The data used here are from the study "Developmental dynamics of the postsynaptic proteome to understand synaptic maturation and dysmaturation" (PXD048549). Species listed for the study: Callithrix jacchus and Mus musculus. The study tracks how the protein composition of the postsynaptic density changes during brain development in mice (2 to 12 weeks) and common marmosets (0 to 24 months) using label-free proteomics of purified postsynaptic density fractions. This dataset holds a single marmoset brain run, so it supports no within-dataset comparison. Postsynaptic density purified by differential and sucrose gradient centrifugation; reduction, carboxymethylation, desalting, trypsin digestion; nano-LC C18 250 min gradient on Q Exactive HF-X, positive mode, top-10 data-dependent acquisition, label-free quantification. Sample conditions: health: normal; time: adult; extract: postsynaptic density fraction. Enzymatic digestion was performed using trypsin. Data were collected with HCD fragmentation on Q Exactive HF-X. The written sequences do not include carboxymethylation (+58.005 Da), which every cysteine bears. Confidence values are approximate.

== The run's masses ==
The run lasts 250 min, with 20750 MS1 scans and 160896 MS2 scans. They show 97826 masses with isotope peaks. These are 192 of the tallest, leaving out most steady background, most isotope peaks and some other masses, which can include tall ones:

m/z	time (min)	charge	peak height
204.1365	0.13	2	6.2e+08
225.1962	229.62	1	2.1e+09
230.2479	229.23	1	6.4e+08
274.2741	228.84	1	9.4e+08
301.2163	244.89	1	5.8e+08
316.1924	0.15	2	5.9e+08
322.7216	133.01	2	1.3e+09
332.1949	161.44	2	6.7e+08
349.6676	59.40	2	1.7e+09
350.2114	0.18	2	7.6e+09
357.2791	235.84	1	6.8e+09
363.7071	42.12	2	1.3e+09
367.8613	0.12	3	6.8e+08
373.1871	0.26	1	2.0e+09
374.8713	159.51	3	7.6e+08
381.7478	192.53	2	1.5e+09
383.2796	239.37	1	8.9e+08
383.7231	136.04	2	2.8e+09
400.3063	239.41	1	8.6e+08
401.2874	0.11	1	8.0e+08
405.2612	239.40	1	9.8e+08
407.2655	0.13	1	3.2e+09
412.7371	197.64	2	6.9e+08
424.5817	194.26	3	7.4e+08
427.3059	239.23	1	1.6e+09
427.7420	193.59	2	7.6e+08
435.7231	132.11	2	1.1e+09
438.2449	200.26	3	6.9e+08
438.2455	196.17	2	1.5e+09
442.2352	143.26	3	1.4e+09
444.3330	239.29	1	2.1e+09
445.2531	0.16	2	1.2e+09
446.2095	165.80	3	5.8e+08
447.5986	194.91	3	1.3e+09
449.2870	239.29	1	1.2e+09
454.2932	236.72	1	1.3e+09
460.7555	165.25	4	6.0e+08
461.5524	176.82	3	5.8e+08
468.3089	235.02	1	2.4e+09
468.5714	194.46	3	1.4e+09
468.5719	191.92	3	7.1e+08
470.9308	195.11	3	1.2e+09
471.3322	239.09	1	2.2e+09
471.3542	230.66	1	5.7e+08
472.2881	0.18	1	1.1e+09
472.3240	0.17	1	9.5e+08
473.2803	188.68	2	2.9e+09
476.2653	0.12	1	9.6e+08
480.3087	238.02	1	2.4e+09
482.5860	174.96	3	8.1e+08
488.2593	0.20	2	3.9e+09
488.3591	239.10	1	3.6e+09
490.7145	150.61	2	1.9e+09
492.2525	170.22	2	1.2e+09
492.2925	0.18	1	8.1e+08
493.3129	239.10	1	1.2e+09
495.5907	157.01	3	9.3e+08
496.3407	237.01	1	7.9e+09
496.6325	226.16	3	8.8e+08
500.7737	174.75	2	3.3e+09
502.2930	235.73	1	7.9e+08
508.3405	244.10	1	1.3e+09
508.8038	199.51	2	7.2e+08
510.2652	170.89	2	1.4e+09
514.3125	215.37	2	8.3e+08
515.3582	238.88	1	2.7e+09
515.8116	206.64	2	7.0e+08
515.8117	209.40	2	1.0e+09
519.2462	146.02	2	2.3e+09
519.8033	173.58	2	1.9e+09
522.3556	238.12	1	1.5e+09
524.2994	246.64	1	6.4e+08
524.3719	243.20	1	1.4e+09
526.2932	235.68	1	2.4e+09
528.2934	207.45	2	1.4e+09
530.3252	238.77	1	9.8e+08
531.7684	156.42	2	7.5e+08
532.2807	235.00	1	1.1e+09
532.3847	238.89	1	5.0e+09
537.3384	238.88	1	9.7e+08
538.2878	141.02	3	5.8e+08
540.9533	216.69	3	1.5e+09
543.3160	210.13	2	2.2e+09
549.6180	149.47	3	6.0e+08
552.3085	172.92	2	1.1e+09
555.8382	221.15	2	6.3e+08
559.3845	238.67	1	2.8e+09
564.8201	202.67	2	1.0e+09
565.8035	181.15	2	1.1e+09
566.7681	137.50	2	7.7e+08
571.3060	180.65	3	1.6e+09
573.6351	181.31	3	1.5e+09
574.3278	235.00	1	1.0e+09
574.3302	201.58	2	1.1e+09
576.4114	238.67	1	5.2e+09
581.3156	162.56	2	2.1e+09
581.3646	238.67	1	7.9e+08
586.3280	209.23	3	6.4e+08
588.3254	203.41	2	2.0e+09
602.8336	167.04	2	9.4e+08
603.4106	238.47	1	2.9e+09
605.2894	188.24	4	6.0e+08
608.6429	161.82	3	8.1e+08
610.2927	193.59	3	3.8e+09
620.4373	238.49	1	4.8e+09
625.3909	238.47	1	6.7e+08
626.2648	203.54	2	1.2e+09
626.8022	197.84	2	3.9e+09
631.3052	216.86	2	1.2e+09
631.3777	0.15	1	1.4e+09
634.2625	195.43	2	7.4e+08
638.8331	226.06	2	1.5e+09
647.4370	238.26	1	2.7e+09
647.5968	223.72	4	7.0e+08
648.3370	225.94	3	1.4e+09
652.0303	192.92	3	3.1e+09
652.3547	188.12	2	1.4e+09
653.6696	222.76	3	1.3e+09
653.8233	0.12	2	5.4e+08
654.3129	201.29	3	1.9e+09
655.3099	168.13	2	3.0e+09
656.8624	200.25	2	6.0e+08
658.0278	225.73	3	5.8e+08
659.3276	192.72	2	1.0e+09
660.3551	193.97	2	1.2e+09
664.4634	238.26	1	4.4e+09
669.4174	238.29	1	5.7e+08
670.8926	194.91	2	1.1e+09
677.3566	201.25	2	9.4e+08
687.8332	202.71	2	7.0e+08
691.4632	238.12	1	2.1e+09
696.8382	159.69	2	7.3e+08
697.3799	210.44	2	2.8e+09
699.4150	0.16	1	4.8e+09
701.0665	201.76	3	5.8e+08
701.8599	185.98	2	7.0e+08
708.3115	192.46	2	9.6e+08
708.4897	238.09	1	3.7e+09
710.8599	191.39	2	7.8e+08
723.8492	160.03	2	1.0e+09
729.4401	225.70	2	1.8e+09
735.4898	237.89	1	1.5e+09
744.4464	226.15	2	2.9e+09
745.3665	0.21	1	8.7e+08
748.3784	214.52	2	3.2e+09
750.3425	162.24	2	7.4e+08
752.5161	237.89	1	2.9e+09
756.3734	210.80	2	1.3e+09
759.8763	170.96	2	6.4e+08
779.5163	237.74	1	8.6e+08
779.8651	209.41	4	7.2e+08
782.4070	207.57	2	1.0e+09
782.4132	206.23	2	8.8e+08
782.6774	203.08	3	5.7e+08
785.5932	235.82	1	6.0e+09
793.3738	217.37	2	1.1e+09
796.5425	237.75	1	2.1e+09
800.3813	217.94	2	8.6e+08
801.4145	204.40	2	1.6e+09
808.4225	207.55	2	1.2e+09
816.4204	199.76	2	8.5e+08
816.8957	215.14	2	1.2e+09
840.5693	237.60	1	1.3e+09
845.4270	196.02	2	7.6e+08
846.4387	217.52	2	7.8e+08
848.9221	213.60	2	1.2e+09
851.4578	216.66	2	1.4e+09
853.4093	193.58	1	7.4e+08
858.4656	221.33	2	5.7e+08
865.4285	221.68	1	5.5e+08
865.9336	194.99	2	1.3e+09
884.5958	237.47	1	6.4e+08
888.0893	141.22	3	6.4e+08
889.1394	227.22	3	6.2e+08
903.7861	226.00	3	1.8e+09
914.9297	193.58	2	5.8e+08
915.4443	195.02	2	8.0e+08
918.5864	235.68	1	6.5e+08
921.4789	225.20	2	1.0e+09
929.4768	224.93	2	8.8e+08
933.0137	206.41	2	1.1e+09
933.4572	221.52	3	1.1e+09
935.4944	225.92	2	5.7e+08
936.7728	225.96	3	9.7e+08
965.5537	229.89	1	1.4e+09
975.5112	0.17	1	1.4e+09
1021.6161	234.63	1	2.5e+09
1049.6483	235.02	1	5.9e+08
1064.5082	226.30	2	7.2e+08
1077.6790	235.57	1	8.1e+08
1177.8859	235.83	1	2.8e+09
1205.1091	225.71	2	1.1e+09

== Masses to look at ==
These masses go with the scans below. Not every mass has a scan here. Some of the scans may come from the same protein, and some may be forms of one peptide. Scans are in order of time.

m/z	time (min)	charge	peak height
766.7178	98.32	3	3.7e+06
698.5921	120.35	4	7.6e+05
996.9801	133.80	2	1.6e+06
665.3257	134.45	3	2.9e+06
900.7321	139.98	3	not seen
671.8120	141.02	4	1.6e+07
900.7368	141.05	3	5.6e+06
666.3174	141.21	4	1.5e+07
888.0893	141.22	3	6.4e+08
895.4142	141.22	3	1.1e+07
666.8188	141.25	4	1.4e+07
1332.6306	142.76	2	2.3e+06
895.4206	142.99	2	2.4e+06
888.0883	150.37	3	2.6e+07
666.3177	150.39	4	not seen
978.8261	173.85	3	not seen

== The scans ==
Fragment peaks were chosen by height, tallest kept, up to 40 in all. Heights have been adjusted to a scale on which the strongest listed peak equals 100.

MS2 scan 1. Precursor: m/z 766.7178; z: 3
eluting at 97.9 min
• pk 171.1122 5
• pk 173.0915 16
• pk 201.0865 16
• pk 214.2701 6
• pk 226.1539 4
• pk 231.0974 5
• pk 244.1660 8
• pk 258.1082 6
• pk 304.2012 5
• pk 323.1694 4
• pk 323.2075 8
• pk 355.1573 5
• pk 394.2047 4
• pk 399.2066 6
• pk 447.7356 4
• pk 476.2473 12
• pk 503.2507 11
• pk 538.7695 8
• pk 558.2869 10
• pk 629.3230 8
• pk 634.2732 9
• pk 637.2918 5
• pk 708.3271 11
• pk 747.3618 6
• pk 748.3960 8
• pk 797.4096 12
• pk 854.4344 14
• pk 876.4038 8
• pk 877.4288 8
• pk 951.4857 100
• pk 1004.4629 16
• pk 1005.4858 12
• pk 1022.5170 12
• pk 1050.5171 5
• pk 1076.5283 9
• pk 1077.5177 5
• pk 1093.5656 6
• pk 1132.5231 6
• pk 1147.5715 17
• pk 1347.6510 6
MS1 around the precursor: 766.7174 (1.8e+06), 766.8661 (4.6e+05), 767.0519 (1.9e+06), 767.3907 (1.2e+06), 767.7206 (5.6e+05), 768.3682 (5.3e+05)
Candidates, best first:
#1 AEPPKAPEQEQAAPGPAAGGEAPK, probability 90%
From: Brain acid soluble protein 1 (BASP1, F6PRD3)
Assigned peaks:
244.1660  y2
558.2869  y6
629.3230  y7
797.4096  y9
399.2066  y9 2+
854.4344  y10
951.4857  y11
476.2473  y11 2+
1022.5170  y12
1093.5656  y13
201.0865  b2
1077.5177  b10
1347.6510  b13
226.1539  y2-H2O
503.2507  y12-NH3 2+
538.7695  y13-NH3 2+
173.0915  a2
258.1082  int EQ
323.1694  int APGP
323.2075  int PPK
355.1573  int PEQ
394.2047  int PGPAA

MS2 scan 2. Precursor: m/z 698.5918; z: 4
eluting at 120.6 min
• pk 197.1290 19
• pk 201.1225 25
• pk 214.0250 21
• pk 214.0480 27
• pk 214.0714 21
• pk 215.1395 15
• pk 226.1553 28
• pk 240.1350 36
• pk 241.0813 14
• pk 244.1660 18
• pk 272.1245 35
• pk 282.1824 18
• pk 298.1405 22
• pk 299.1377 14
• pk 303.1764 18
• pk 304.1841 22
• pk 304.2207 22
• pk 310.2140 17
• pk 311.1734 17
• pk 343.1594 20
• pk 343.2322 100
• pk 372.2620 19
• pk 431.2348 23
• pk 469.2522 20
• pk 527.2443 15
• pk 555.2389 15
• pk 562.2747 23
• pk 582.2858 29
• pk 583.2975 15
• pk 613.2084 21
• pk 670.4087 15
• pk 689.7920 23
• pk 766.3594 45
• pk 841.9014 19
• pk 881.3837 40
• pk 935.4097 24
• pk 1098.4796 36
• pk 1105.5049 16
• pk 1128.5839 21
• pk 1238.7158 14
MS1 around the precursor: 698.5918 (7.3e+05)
Candidates, best first:
#1 AAEAPAAPAESAAPAAGEEPSKEEGEPKK isolated at M+1, probability 60%
From: Brain acid soluble protein 1 (BASP1, F6PRD3), if the peptide is right
Assigned peaks:
372.2620  y3
1128.5839  y10
841.9014  y16 2+
272.1245  b3
343.1594  b4
582.2858  b7

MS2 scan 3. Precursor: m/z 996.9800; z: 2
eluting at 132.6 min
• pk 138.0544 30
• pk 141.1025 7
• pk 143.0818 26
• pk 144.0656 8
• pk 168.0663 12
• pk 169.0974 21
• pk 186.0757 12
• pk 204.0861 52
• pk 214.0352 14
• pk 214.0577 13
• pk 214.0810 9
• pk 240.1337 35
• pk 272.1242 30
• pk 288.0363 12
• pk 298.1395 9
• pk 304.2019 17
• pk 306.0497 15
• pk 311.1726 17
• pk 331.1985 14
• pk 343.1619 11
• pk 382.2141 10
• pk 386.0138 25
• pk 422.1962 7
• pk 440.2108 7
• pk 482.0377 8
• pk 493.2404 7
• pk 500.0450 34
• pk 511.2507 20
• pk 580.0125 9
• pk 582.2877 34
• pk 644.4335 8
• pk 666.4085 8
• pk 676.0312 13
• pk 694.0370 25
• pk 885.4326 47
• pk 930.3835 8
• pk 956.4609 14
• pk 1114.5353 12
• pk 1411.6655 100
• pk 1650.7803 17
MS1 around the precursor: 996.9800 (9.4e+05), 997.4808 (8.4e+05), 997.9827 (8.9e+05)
Candidates, best first:
#1 AAEAPAAPAESAAPAAGEEPSK, probability 90%
From: Brain acid soluble protein 1 (BASP1, F6PRD3)
Assigned peaks:
331.1985  y3
885.4326  y9
956.4609  y10
1114.5353  y12
1411.6655  y15
1650.7803  y18
143.0818  b2
272.1242  b3
343.1619  b4
440.2108  b5
511.2507  b6
582.2877  b7
422.1962  b5-H2O
493.2404  b6-H2O
141.1025  int AP-CO
169.0974  int AP
240.1337  int APA
298.1395  int EAP
311.1726  int APAA

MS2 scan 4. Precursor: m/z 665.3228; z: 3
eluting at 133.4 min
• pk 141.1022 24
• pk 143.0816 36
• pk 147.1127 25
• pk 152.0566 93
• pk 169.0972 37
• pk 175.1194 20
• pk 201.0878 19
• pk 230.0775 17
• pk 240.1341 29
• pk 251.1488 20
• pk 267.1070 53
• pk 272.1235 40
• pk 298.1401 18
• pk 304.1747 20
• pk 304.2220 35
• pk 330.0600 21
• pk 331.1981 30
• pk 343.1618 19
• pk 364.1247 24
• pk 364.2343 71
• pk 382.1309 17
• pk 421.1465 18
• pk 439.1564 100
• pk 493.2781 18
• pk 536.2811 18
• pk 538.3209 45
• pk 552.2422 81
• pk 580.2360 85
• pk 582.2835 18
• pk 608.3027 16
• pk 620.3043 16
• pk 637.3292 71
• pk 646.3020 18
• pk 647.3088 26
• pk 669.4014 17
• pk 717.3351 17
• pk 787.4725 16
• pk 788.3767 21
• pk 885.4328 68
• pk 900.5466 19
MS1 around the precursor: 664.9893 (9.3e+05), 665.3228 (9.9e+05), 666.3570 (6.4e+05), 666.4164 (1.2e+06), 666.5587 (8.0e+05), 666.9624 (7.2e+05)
Candidates, best first:
#1 AAEAPAAPAESAAPAAGEEPSK isolated at M+1, probability 90%
From: Brain acid soluble protein 1 (BASP1, F6PRD3)
Assigned peaks:
147.1127  y1
331.1981  y3
646.3020  y6
717.3351  y7
788.3767  y8
885.4328  y9
143.0816  b2
272.1235  b3
343.1618  b4
582.2835  b7
240.1341  int APA
298.1401  int EAP
647.3088  y6 13C

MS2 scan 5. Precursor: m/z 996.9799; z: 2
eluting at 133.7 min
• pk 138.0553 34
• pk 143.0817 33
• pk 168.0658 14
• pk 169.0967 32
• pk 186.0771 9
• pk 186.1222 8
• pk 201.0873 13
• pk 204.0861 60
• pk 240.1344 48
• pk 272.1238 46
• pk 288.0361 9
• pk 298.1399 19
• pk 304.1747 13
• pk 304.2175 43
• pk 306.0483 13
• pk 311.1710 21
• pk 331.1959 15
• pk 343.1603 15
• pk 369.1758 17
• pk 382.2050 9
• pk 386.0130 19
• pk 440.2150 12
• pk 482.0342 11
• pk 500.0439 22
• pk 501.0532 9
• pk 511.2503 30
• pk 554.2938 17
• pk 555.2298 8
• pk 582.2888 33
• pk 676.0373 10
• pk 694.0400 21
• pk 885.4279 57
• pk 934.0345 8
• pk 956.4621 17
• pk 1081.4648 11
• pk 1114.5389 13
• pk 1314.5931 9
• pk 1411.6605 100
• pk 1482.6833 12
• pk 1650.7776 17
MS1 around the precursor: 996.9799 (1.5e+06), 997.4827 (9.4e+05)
The same precursor as scan 3. Recurring here: that scan's b6, b7, y3, y9, y10, y12, y15 and y18.
Candidates, best first:
#1 AAEAPAAPAESAAPAAGEEPSK, probability 99%
From: Brain acid soluble protein 1 (BASP1, F6PRD3)
Assigned peaks:
331.1959  y3
885.4279  y9
956.4621  y10
1114.5389  y12
1314.5931  y14
1411.6605  y15
1482.6833  y16
1650.7776  y18
143.0817  b2
272.1238  b3
343.1603  b4
440.2150  b5
511.2503  b6
582.2888  b7
554.2938  a7
169.0967  int AP
201.0873  int AE
240.1344  int APA
298.1399  int EAP
311.1710  int APAA
369.1758  int AEAP

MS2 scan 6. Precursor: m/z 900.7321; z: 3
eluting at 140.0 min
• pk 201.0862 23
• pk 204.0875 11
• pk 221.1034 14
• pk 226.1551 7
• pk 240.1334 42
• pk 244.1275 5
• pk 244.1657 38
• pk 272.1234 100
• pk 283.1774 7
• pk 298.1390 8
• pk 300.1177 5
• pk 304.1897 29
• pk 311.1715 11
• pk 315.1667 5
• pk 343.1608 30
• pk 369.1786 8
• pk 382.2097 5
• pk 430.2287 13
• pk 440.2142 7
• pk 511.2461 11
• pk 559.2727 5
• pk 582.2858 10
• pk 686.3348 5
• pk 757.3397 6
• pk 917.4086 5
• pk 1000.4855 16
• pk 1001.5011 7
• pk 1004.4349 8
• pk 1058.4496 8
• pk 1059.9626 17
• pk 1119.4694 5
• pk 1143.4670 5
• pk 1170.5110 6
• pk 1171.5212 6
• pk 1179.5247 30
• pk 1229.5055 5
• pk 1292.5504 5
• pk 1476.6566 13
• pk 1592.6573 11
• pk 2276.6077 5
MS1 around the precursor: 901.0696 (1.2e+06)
Candidates, best first:
#1 AAEAPAAPAESAAPAAGEEPSKEEGEPK + a calcium ion in place of two protons (+37.947 Da) (site open), probability 40%
From: Brain acid soluble protein 1 (BASP1, F6PRD3), if the peptide is right
Assigned peaks:
244.1657  y2
430.2287  y4
559.2727  y5
1000.4855  y9
1592.6573  y15
1059.9626  y21 2+
1179.5247  y24 2+
272.1234  b3
343.1608  b4
440.2142  b5
511.2461  b6
582.2858  b7
226.1551  y2-H2O
1170.5110  y24-H2O 2+
244.1275  a3
315.1667  a4
201.0862  int AE
240.1334  int APA
298.1390  int EAP
311.1715  int APAA
369.1786  int AEAP

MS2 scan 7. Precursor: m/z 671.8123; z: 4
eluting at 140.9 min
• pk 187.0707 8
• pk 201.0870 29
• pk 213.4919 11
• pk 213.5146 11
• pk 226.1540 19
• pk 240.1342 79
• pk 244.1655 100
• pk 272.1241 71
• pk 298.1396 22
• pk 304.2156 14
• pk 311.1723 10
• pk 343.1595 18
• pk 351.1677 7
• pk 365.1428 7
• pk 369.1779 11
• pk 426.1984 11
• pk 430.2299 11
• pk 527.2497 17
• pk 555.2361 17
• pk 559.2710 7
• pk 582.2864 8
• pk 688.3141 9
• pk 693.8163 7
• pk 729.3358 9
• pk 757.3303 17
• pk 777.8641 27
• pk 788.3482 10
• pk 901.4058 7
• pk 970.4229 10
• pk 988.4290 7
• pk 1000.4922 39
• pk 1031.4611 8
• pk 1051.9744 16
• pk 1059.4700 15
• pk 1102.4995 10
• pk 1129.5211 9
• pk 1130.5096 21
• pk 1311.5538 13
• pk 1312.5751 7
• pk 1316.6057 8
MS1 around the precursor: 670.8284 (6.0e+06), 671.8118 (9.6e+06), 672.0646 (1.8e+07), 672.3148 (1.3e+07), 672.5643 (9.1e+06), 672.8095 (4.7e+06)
Relative to scan 3, the neutral mass is about 691.27 Da heavier. Shared peaks include that scan's b3, b4 and b7.
Candidates, best first:
#1 AAEAPAAPAESAAPAAGEEPSKEEGEPK plus a sodium ion in place of a proton (+21.982 Da), site not determined, probability 90%
From: Brain acid soluble protein 1 (BASP1, F6PRD3)
Assigned peaks:
244.1655  y2
430.2299  y4
559.2710  y5
688.3141  y6
1000.4922  y9
1129.5211  y10
693.8163  y13 2+
729.3358  y14 2+
777.8641  y15 2+
1051.9744  y21 2+
272.1241  b3
343.1595  b4
582.2864  b7
901.4058  b10
988.4290  b11
1059.4700  b12
1130.5096  b13
226.1540  y2-H2O
970.4229  b11-H2O
187.0707  int GE
201.0870  int AE
240.1342  int APA
298.1396  int EAP
311.1723  int APAA
369.1779  int AEAP
426.1984  int PAAGE
555.2361  int PAAGEE

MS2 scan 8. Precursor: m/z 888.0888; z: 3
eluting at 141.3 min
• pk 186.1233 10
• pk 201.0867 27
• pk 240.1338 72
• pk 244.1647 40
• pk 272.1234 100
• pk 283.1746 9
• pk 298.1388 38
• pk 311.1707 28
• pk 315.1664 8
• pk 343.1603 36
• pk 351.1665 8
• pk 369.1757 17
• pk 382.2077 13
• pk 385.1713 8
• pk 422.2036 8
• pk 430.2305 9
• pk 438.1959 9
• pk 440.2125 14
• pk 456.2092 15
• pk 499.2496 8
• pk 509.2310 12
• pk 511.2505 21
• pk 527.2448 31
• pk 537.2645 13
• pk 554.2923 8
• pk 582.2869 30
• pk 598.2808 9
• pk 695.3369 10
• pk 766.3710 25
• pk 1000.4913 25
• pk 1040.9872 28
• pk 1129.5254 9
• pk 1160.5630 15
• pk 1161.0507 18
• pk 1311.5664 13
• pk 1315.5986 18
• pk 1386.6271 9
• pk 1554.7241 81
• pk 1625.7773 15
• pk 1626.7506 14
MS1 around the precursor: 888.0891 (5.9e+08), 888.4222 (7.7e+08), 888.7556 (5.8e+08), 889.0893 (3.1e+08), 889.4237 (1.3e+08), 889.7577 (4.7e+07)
Compared with scan 7, this peptide measures about 21.98 Da lighter. Shared peaks include that scan's b3, b4, b7, y2, y4, y9 and y10. Shifted by that mass, divided by the ion's charge: that scan's y21 2+ to 1040.9872.
Candidates, best first:
#1 AAEAPAAPAESAAPAAGEEPSKEEGEPK, probability 90%
From: Brain acid soluble protein 1 (BASP1, F6PRD3)
Assigned peaks:
244.1647  y2
430.2305  y4
1000.4913  y9
1129.5254  y10
1315.5986  y12
1386.6271  y13
1554.7241  y15
1040.9872  y21 2+
272.1234  b3
343.1603  b4
440.2125  b5
511.2505  b6
582.2869  b7
422.2036  b5-H2O
315.1664  a4
554.2923  a7
201.0867  int AE
240.1338  int APA
298.1388  int EAP
311.1707  int APAA
369.1757  int AEAP
385.1713  int PAES
456.2092  int PAESA
527.2448  int PAESAA
537.2645  int PAAPAE

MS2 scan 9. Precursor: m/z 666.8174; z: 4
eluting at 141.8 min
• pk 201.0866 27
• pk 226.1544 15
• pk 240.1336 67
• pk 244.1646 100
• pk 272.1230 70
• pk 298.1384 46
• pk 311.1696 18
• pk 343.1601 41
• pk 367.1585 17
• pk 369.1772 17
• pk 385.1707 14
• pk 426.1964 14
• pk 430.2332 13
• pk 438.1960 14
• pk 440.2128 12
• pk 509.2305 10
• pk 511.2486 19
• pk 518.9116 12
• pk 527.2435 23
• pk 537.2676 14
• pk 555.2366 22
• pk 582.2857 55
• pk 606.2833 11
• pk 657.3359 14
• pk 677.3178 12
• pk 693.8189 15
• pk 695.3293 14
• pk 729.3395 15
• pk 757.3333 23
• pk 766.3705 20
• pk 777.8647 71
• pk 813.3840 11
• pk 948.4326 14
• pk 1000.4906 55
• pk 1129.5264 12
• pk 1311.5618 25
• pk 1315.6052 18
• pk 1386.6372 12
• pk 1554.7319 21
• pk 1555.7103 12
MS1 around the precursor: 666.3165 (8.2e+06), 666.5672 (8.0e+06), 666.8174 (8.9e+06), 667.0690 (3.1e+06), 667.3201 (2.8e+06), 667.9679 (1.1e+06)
Candidates, best first:
#1 AAEAPAAPAESAAPAAGEEPSKEEGEPK isolated at M+2, probability 99%
From: Brain acid soluble protein 1 (BASP1, F6PRD3)
Assigned peaks:
244.1646  y2
1000.4906  y9
1129.5264  y10
1315.6052  y12
1386.6372  y13
693.8189  y13 2+
729.3395  y14 2+
1554.7319  y15
777.8647  y15 2+
518.9116  y15 3+
813.3840  y16 2+
272.1230  b3
343.1601  b4
440.2128  b5
511.2486  b6
582.2857  b7
226.1544  y2-H2O
948.4326  b11-H2O
201.0866  int AE
240.1336  int APA
298.1384  int EAP
311.1696  int APAA
369.1772  int AEAP
385.1707  int PAES
426.1964  int PAAGE
527.2435  int PAESAA
537.2676  int PAAPAE
555.2366  int PAAGEE

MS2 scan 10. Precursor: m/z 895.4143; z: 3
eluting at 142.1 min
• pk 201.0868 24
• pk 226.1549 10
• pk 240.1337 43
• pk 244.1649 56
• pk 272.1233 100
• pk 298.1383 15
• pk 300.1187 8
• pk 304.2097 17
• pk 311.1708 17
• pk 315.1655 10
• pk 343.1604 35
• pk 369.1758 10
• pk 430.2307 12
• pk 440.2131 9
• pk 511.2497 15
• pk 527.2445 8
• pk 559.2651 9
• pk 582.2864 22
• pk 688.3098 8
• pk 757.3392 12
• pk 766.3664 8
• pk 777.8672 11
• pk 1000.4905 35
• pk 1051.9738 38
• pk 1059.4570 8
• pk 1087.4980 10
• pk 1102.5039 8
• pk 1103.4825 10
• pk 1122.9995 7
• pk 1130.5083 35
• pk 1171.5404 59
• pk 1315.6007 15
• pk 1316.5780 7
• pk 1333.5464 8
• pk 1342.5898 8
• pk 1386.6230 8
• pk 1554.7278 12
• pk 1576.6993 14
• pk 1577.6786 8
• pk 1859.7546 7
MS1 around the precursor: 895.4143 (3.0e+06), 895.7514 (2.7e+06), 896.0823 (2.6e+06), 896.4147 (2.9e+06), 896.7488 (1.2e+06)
The same neutral mass as scan 7, in a different charge state. The peaks in common include scan 7's b13, y2, y4, y5, y6, y9, y15 2+ and y21 2+.
Candidates, best first:
#1 AAEAPAAPAESAAPAAGEEPSKEEGEPK, carrying a sodium ion in place of a proton (+21.982 Da) at an undetermined site, probability 90%
From: Brain acid soluble protein 1 (BASP1, F6PRD3)
Assigned peaks:
244.1649  y2
430.2307  y4
559.2651  y5
688.3098  y6
1000.4905  y9
1315.6007  y12
1386.6230  y13
1554.7278  y15
777.8672  y15 2+
1051.9738  y21 2+
1087.4980  y22 2+
1122.9995  y23 2+
1171.5404  y24 2+
272.1233  b3
343.1604  b4
440.2131  b5
511.2497  b6
582.2864  b7
1059.4570  b12
1130.5083  b13
226.1549  y2-H2O
315.1655  a4
1102.5039  a13
201.0868  int AE
240.1337  int APA
298.1383  int EAP
311.1708  int APAA
369.1758  int AEAP

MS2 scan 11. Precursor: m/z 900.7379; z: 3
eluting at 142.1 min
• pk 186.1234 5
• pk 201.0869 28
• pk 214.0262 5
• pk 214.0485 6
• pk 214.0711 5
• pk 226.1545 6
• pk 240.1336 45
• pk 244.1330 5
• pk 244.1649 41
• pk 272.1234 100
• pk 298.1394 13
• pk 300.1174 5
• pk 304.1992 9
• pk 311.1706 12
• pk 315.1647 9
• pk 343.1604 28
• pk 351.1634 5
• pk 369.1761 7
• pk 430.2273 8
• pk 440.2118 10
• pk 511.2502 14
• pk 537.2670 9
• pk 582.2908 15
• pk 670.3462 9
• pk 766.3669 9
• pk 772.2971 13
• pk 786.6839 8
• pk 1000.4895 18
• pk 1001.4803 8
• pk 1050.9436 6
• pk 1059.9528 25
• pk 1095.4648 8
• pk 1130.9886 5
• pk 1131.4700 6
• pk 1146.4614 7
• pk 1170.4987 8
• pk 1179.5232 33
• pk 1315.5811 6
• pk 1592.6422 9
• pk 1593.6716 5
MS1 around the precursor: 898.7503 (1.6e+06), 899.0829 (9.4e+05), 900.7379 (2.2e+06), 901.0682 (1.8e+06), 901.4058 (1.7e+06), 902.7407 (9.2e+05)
Candidates, best first:
#1 AAEAPAAPAESAAPAAGEEPSKEEGEPK, carrying a calcium ion in place of two protons (+37.947 Da) at an undetermined site, probability 40%
From: Brain acid soluble protein 1 (BASP1, F6PRD3), if the peptide is right
Assigned peaks:
244.1649  y2
430.2273  y4
1000.4895  y9
1315.5811  y12
1059.9528  y21 2+
1095.4648  y22 2+
1130.9886  y23 2+
1179.5232  y24 2+
272.1234  b3
343.1604  b4
440.2118  b5
511.2502  b6
582.2908  b7
1146.4614  b13
226.1545  y2-H2O
1050.9436  y21-H2O 2+
1170.4987  y24-H2O 2+
244.1330  a3
315.1647  a4
201.0869  int AE
240.1336  int APA
298.1394  int EAP
311.1706  int APAA
369.1761  int AEAP

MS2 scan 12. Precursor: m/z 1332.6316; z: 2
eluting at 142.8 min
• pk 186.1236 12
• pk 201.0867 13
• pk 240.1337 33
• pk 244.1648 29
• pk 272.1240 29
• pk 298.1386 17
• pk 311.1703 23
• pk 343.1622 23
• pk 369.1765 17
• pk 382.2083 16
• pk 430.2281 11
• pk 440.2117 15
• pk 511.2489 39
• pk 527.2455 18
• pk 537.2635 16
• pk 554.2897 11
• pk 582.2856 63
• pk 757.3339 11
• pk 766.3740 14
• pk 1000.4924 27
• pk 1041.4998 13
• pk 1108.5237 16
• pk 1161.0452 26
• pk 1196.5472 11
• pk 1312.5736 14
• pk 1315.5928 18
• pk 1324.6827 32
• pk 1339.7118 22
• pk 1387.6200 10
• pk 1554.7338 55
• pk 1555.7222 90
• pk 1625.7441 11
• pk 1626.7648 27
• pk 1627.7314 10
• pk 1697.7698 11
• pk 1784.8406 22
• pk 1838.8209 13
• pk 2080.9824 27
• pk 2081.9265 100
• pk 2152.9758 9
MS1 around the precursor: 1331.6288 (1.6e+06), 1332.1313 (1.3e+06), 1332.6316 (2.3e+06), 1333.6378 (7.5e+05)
Candidates, best first:
#1 AAEAPAAPAESAAPAAGEEPSKEEGEPK isolated at M+2, probability 90%
From: Brain acid soluble protein 1 (BASP1, F6PRD3)
Assigned peaks:
244.1648  y2
430.2281  y4
1000.4924  y9
1315.5928  y12
1554.7338  y15
1625.7441  y16
2080.9824  y21
272.1240  b3
343.1622  b4
440.2117  b5
511.2489  b6
582.2856  b7
1108.5237  b13
554.2897  a7
240.1337  int APA
298.1386  int EAP
311.1703  int APAA
369.1765  int AEAP
527.2455  int PAESAA
537.2635  int PAAPAE

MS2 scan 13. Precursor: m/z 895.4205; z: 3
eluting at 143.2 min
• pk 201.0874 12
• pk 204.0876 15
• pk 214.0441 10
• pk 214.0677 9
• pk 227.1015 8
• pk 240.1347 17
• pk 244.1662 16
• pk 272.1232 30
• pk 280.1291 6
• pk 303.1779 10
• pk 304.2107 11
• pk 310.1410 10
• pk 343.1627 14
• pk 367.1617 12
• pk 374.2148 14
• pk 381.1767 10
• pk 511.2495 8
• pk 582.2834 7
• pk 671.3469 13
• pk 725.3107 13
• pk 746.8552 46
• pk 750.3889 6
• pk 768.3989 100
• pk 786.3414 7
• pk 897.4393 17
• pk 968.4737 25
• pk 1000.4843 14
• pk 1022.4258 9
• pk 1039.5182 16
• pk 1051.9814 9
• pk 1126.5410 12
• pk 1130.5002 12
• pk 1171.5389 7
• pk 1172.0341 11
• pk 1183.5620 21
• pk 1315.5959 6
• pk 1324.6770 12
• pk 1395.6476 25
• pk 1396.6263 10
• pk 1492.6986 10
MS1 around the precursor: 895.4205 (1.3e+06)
Candidates, best first:
#1 AAEAPAAPAESAAPAAGEEPSKEEGEPK with a sodium ion in place of a proton (+21.982 Da) (unlocalised), probability 40%
From: Brain acid soluble protein 1 (BASP1, F6PRD3), if the peptide is right
Assigned peaks:
244.1662  y2
1000.4843  y9
1315.5959  y12
1051.9814  y21 2+
1171.5389  y24 2+
272.1232  b3
343.1627  b4
511.2495  b6
582.2834  b7
750.3889  b9
1130.5002  b13
240.1347  int APA
1172.0341  y24 2+ 13C

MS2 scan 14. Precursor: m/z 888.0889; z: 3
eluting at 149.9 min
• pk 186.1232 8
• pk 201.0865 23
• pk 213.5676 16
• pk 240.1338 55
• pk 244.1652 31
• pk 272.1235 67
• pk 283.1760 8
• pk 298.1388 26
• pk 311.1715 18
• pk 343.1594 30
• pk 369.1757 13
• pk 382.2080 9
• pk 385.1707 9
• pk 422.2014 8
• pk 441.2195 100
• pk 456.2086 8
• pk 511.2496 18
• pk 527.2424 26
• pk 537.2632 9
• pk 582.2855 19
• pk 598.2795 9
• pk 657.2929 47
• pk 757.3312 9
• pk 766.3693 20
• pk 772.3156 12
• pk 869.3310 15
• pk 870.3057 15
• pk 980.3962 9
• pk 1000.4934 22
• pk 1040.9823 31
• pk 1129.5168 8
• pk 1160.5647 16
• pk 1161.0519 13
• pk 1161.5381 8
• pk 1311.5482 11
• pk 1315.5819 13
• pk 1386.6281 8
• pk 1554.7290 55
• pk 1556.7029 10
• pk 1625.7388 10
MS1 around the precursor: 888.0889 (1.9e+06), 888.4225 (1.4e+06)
Same precursor as scan 8, but 9 min later. The peaks in common include scan 8's b7, y2, y9, y10, y12, y13, y15 and y21 2+.
Candidates, best first:
#1 AAEAPAAPAESAAPAAGEEPSKEEGEPK, probability 90%
From: Brain acid soluble protein 1 (BASP1, F6PRD3)
Assigned peaks:
244.1652  y2
1000.4934  y9
1129.5168  y10
1315.5819  y12
1386.6281  y13
1554.7290  y15
1625.7388  y16
1040.9823  y21 2+
1160.5647  y24 2+
272.1235  b3
343.1594  b4
511.2496  b6
582.2855  b7
422.2014  b5-H2O
240.1338  int APA
298.1388  int EAP
311.1715  int APAA
369.1757  int AEAP
385.1707  int PAES
456.2086  int PAESA
527.2424  int PAESAA
537.2632  int PAAPAE

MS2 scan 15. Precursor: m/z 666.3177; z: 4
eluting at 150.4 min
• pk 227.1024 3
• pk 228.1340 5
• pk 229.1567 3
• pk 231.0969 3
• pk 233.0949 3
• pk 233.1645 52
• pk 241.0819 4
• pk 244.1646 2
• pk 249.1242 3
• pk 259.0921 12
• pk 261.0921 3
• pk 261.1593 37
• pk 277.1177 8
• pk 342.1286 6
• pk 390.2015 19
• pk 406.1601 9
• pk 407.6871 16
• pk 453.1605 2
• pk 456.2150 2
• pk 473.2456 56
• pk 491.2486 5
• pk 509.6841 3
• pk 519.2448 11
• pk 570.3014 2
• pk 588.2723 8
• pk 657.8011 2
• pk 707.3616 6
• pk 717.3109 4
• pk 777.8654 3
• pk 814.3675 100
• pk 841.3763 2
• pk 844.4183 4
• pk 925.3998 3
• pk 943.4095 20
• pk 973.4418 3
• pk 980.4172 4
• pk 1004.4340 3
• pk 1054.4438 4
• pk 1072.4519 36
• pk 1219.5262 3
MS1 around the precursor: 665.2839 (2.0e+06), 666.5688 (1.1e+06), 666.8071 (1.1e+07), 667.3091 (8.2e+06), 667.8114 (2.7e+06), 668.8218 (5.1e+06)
Candidates, best first:
#1 AAEAPAAPAESAAPAAGEEPSKEEGEPK, probability 60%
From: Brain acid soluble protein 1 (BASP1, F6PRD3), if the peptide is right
Assigned peaks:
244.1646  y2
777.8654  y15 2+

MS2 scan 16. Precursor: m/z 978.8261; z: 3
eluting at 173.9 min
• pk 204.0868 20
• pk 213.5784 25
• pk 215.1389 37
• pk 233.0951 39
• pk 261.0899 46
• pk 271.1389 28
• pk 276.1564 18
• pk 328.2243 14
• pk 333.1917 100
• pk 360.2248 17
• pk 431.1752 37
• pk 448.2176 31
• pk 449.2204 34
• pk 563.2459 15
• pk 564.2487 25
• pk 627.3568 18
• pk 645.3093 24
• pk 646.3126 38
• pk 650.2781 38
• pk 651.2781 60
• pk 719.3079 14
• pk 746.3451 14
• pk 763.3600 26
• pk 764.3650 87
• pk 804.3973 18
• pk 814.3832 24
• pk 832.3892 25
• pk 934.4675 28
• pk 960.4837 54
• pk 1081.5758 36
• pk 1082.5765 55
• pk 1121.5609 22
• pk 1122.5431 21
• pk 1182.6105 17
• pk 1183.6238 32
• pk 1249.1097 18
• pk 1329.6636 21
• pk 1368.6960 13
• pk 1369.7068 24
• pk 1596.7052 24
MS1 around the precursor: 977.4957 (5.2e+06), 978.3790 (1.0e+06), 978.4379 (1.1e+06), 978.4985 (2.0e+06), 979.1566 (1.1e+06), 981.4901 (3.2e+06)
Candidates, best first:
#1 AQAPAPPAEEPKPVEAPAANSDQTVAVKE plus a sodium ion in place of a proton (+21.982 Da), site not determined, probability 30%
From: Brain acid soluble protein 1 (BASP1, F6PRD3), if the peptide is right
Assigned peaks:
276.1564  y2
1329.6636  y13
271.1389  b3

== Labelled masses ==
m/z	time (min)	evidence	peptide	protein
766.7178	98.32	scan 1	AEPPKAPEQEQAAPGPAAGGEAPK	BASP1
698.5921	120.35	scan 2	AAEAPAAPAESAAPAAGEEPSKEEGEPKK isolated at M+1 (uncertain)	BASP1, if the peptide is right
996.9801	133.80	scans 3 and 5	AAEAPAAPAESAAPAAGEEPSK	BASP1
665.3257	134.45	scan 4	AAEAPAAPAESAAPAAGEEPSK isolated at M+1	BASP1
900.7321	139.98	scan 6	AAEAPAAPAESAAPAAGEEPSKEEGEPK + a calcium ion in place of two protons (+37.947 Da) (site open) (only a guess)	BASP1, if the peptide is right
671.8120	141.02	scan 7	AAEAPAAPAESAAPAAGEEPSKEEGEPK with a sodium ion in place of a proton (+21.982 Da); the site is not settled	BASP1
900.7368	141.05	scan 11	AAEAPAAPAESAAPAAGEEPSKEEGEPK + a calcium ion in place of two protons (+37.947 Da) (site open) (only a guess)	BASP1, if the peptide is right
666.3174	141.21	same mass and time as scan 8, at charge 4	AAEAPAAPAESAAPAAGEEPSKEEGEPK	BASP1
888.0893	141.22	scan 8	AAEAPAAPAESAAPAAGEEPSKEEGEPK	BASP1
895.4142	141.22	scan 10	AAEAPAAPAESAAPAAGEEPSKEEGEPK + a sodium ion in place of a proton (+21.982 Da) (site open)	BASP1
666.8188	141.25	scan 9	AAEAPAAPAESAAPAAGEEPSKEEGEPK isolated at M+2	BASP1
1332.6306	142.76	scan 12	AAEAPAAPAESAAPAAGEEPSKEEGEPK isolated at M+2	BASP1
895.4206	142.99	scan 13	AAEAPAAPAESAAPAAGEEPSKEEGEPK and a sodium ion in place of a proton (+21.982 Da), position not fixed by the fragments (only a guess)	BASP1, if the peptide is right
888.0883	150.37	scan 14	AAEAPAAPAESAAPAAGEEPSKEEGEPK	BASP1
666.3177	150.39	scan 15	AAEAPAAPAESAAPAAGEEPSKEEGEPK (uncertain)	BASP1, if the peptide is right
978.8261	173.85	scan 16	AQAPAPPAEEPKPVEAPAANSDQTVAVKE with a sodium ion in place of a proton (+21.982 Da) (unlocalised) (only a guess)	BASP1, if the peptide is right

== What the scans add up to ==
- Scans 1, 3, 4, 5, 7, 8, 9, 10, 12 and 14: 3 peptides of Brain acid soluble protein 1 (BASP1, F6PRD3). These scans cover residues 98-149 of its 227 residues. Scans 2, 6, 11, 13, 15 and 16 may belong here too.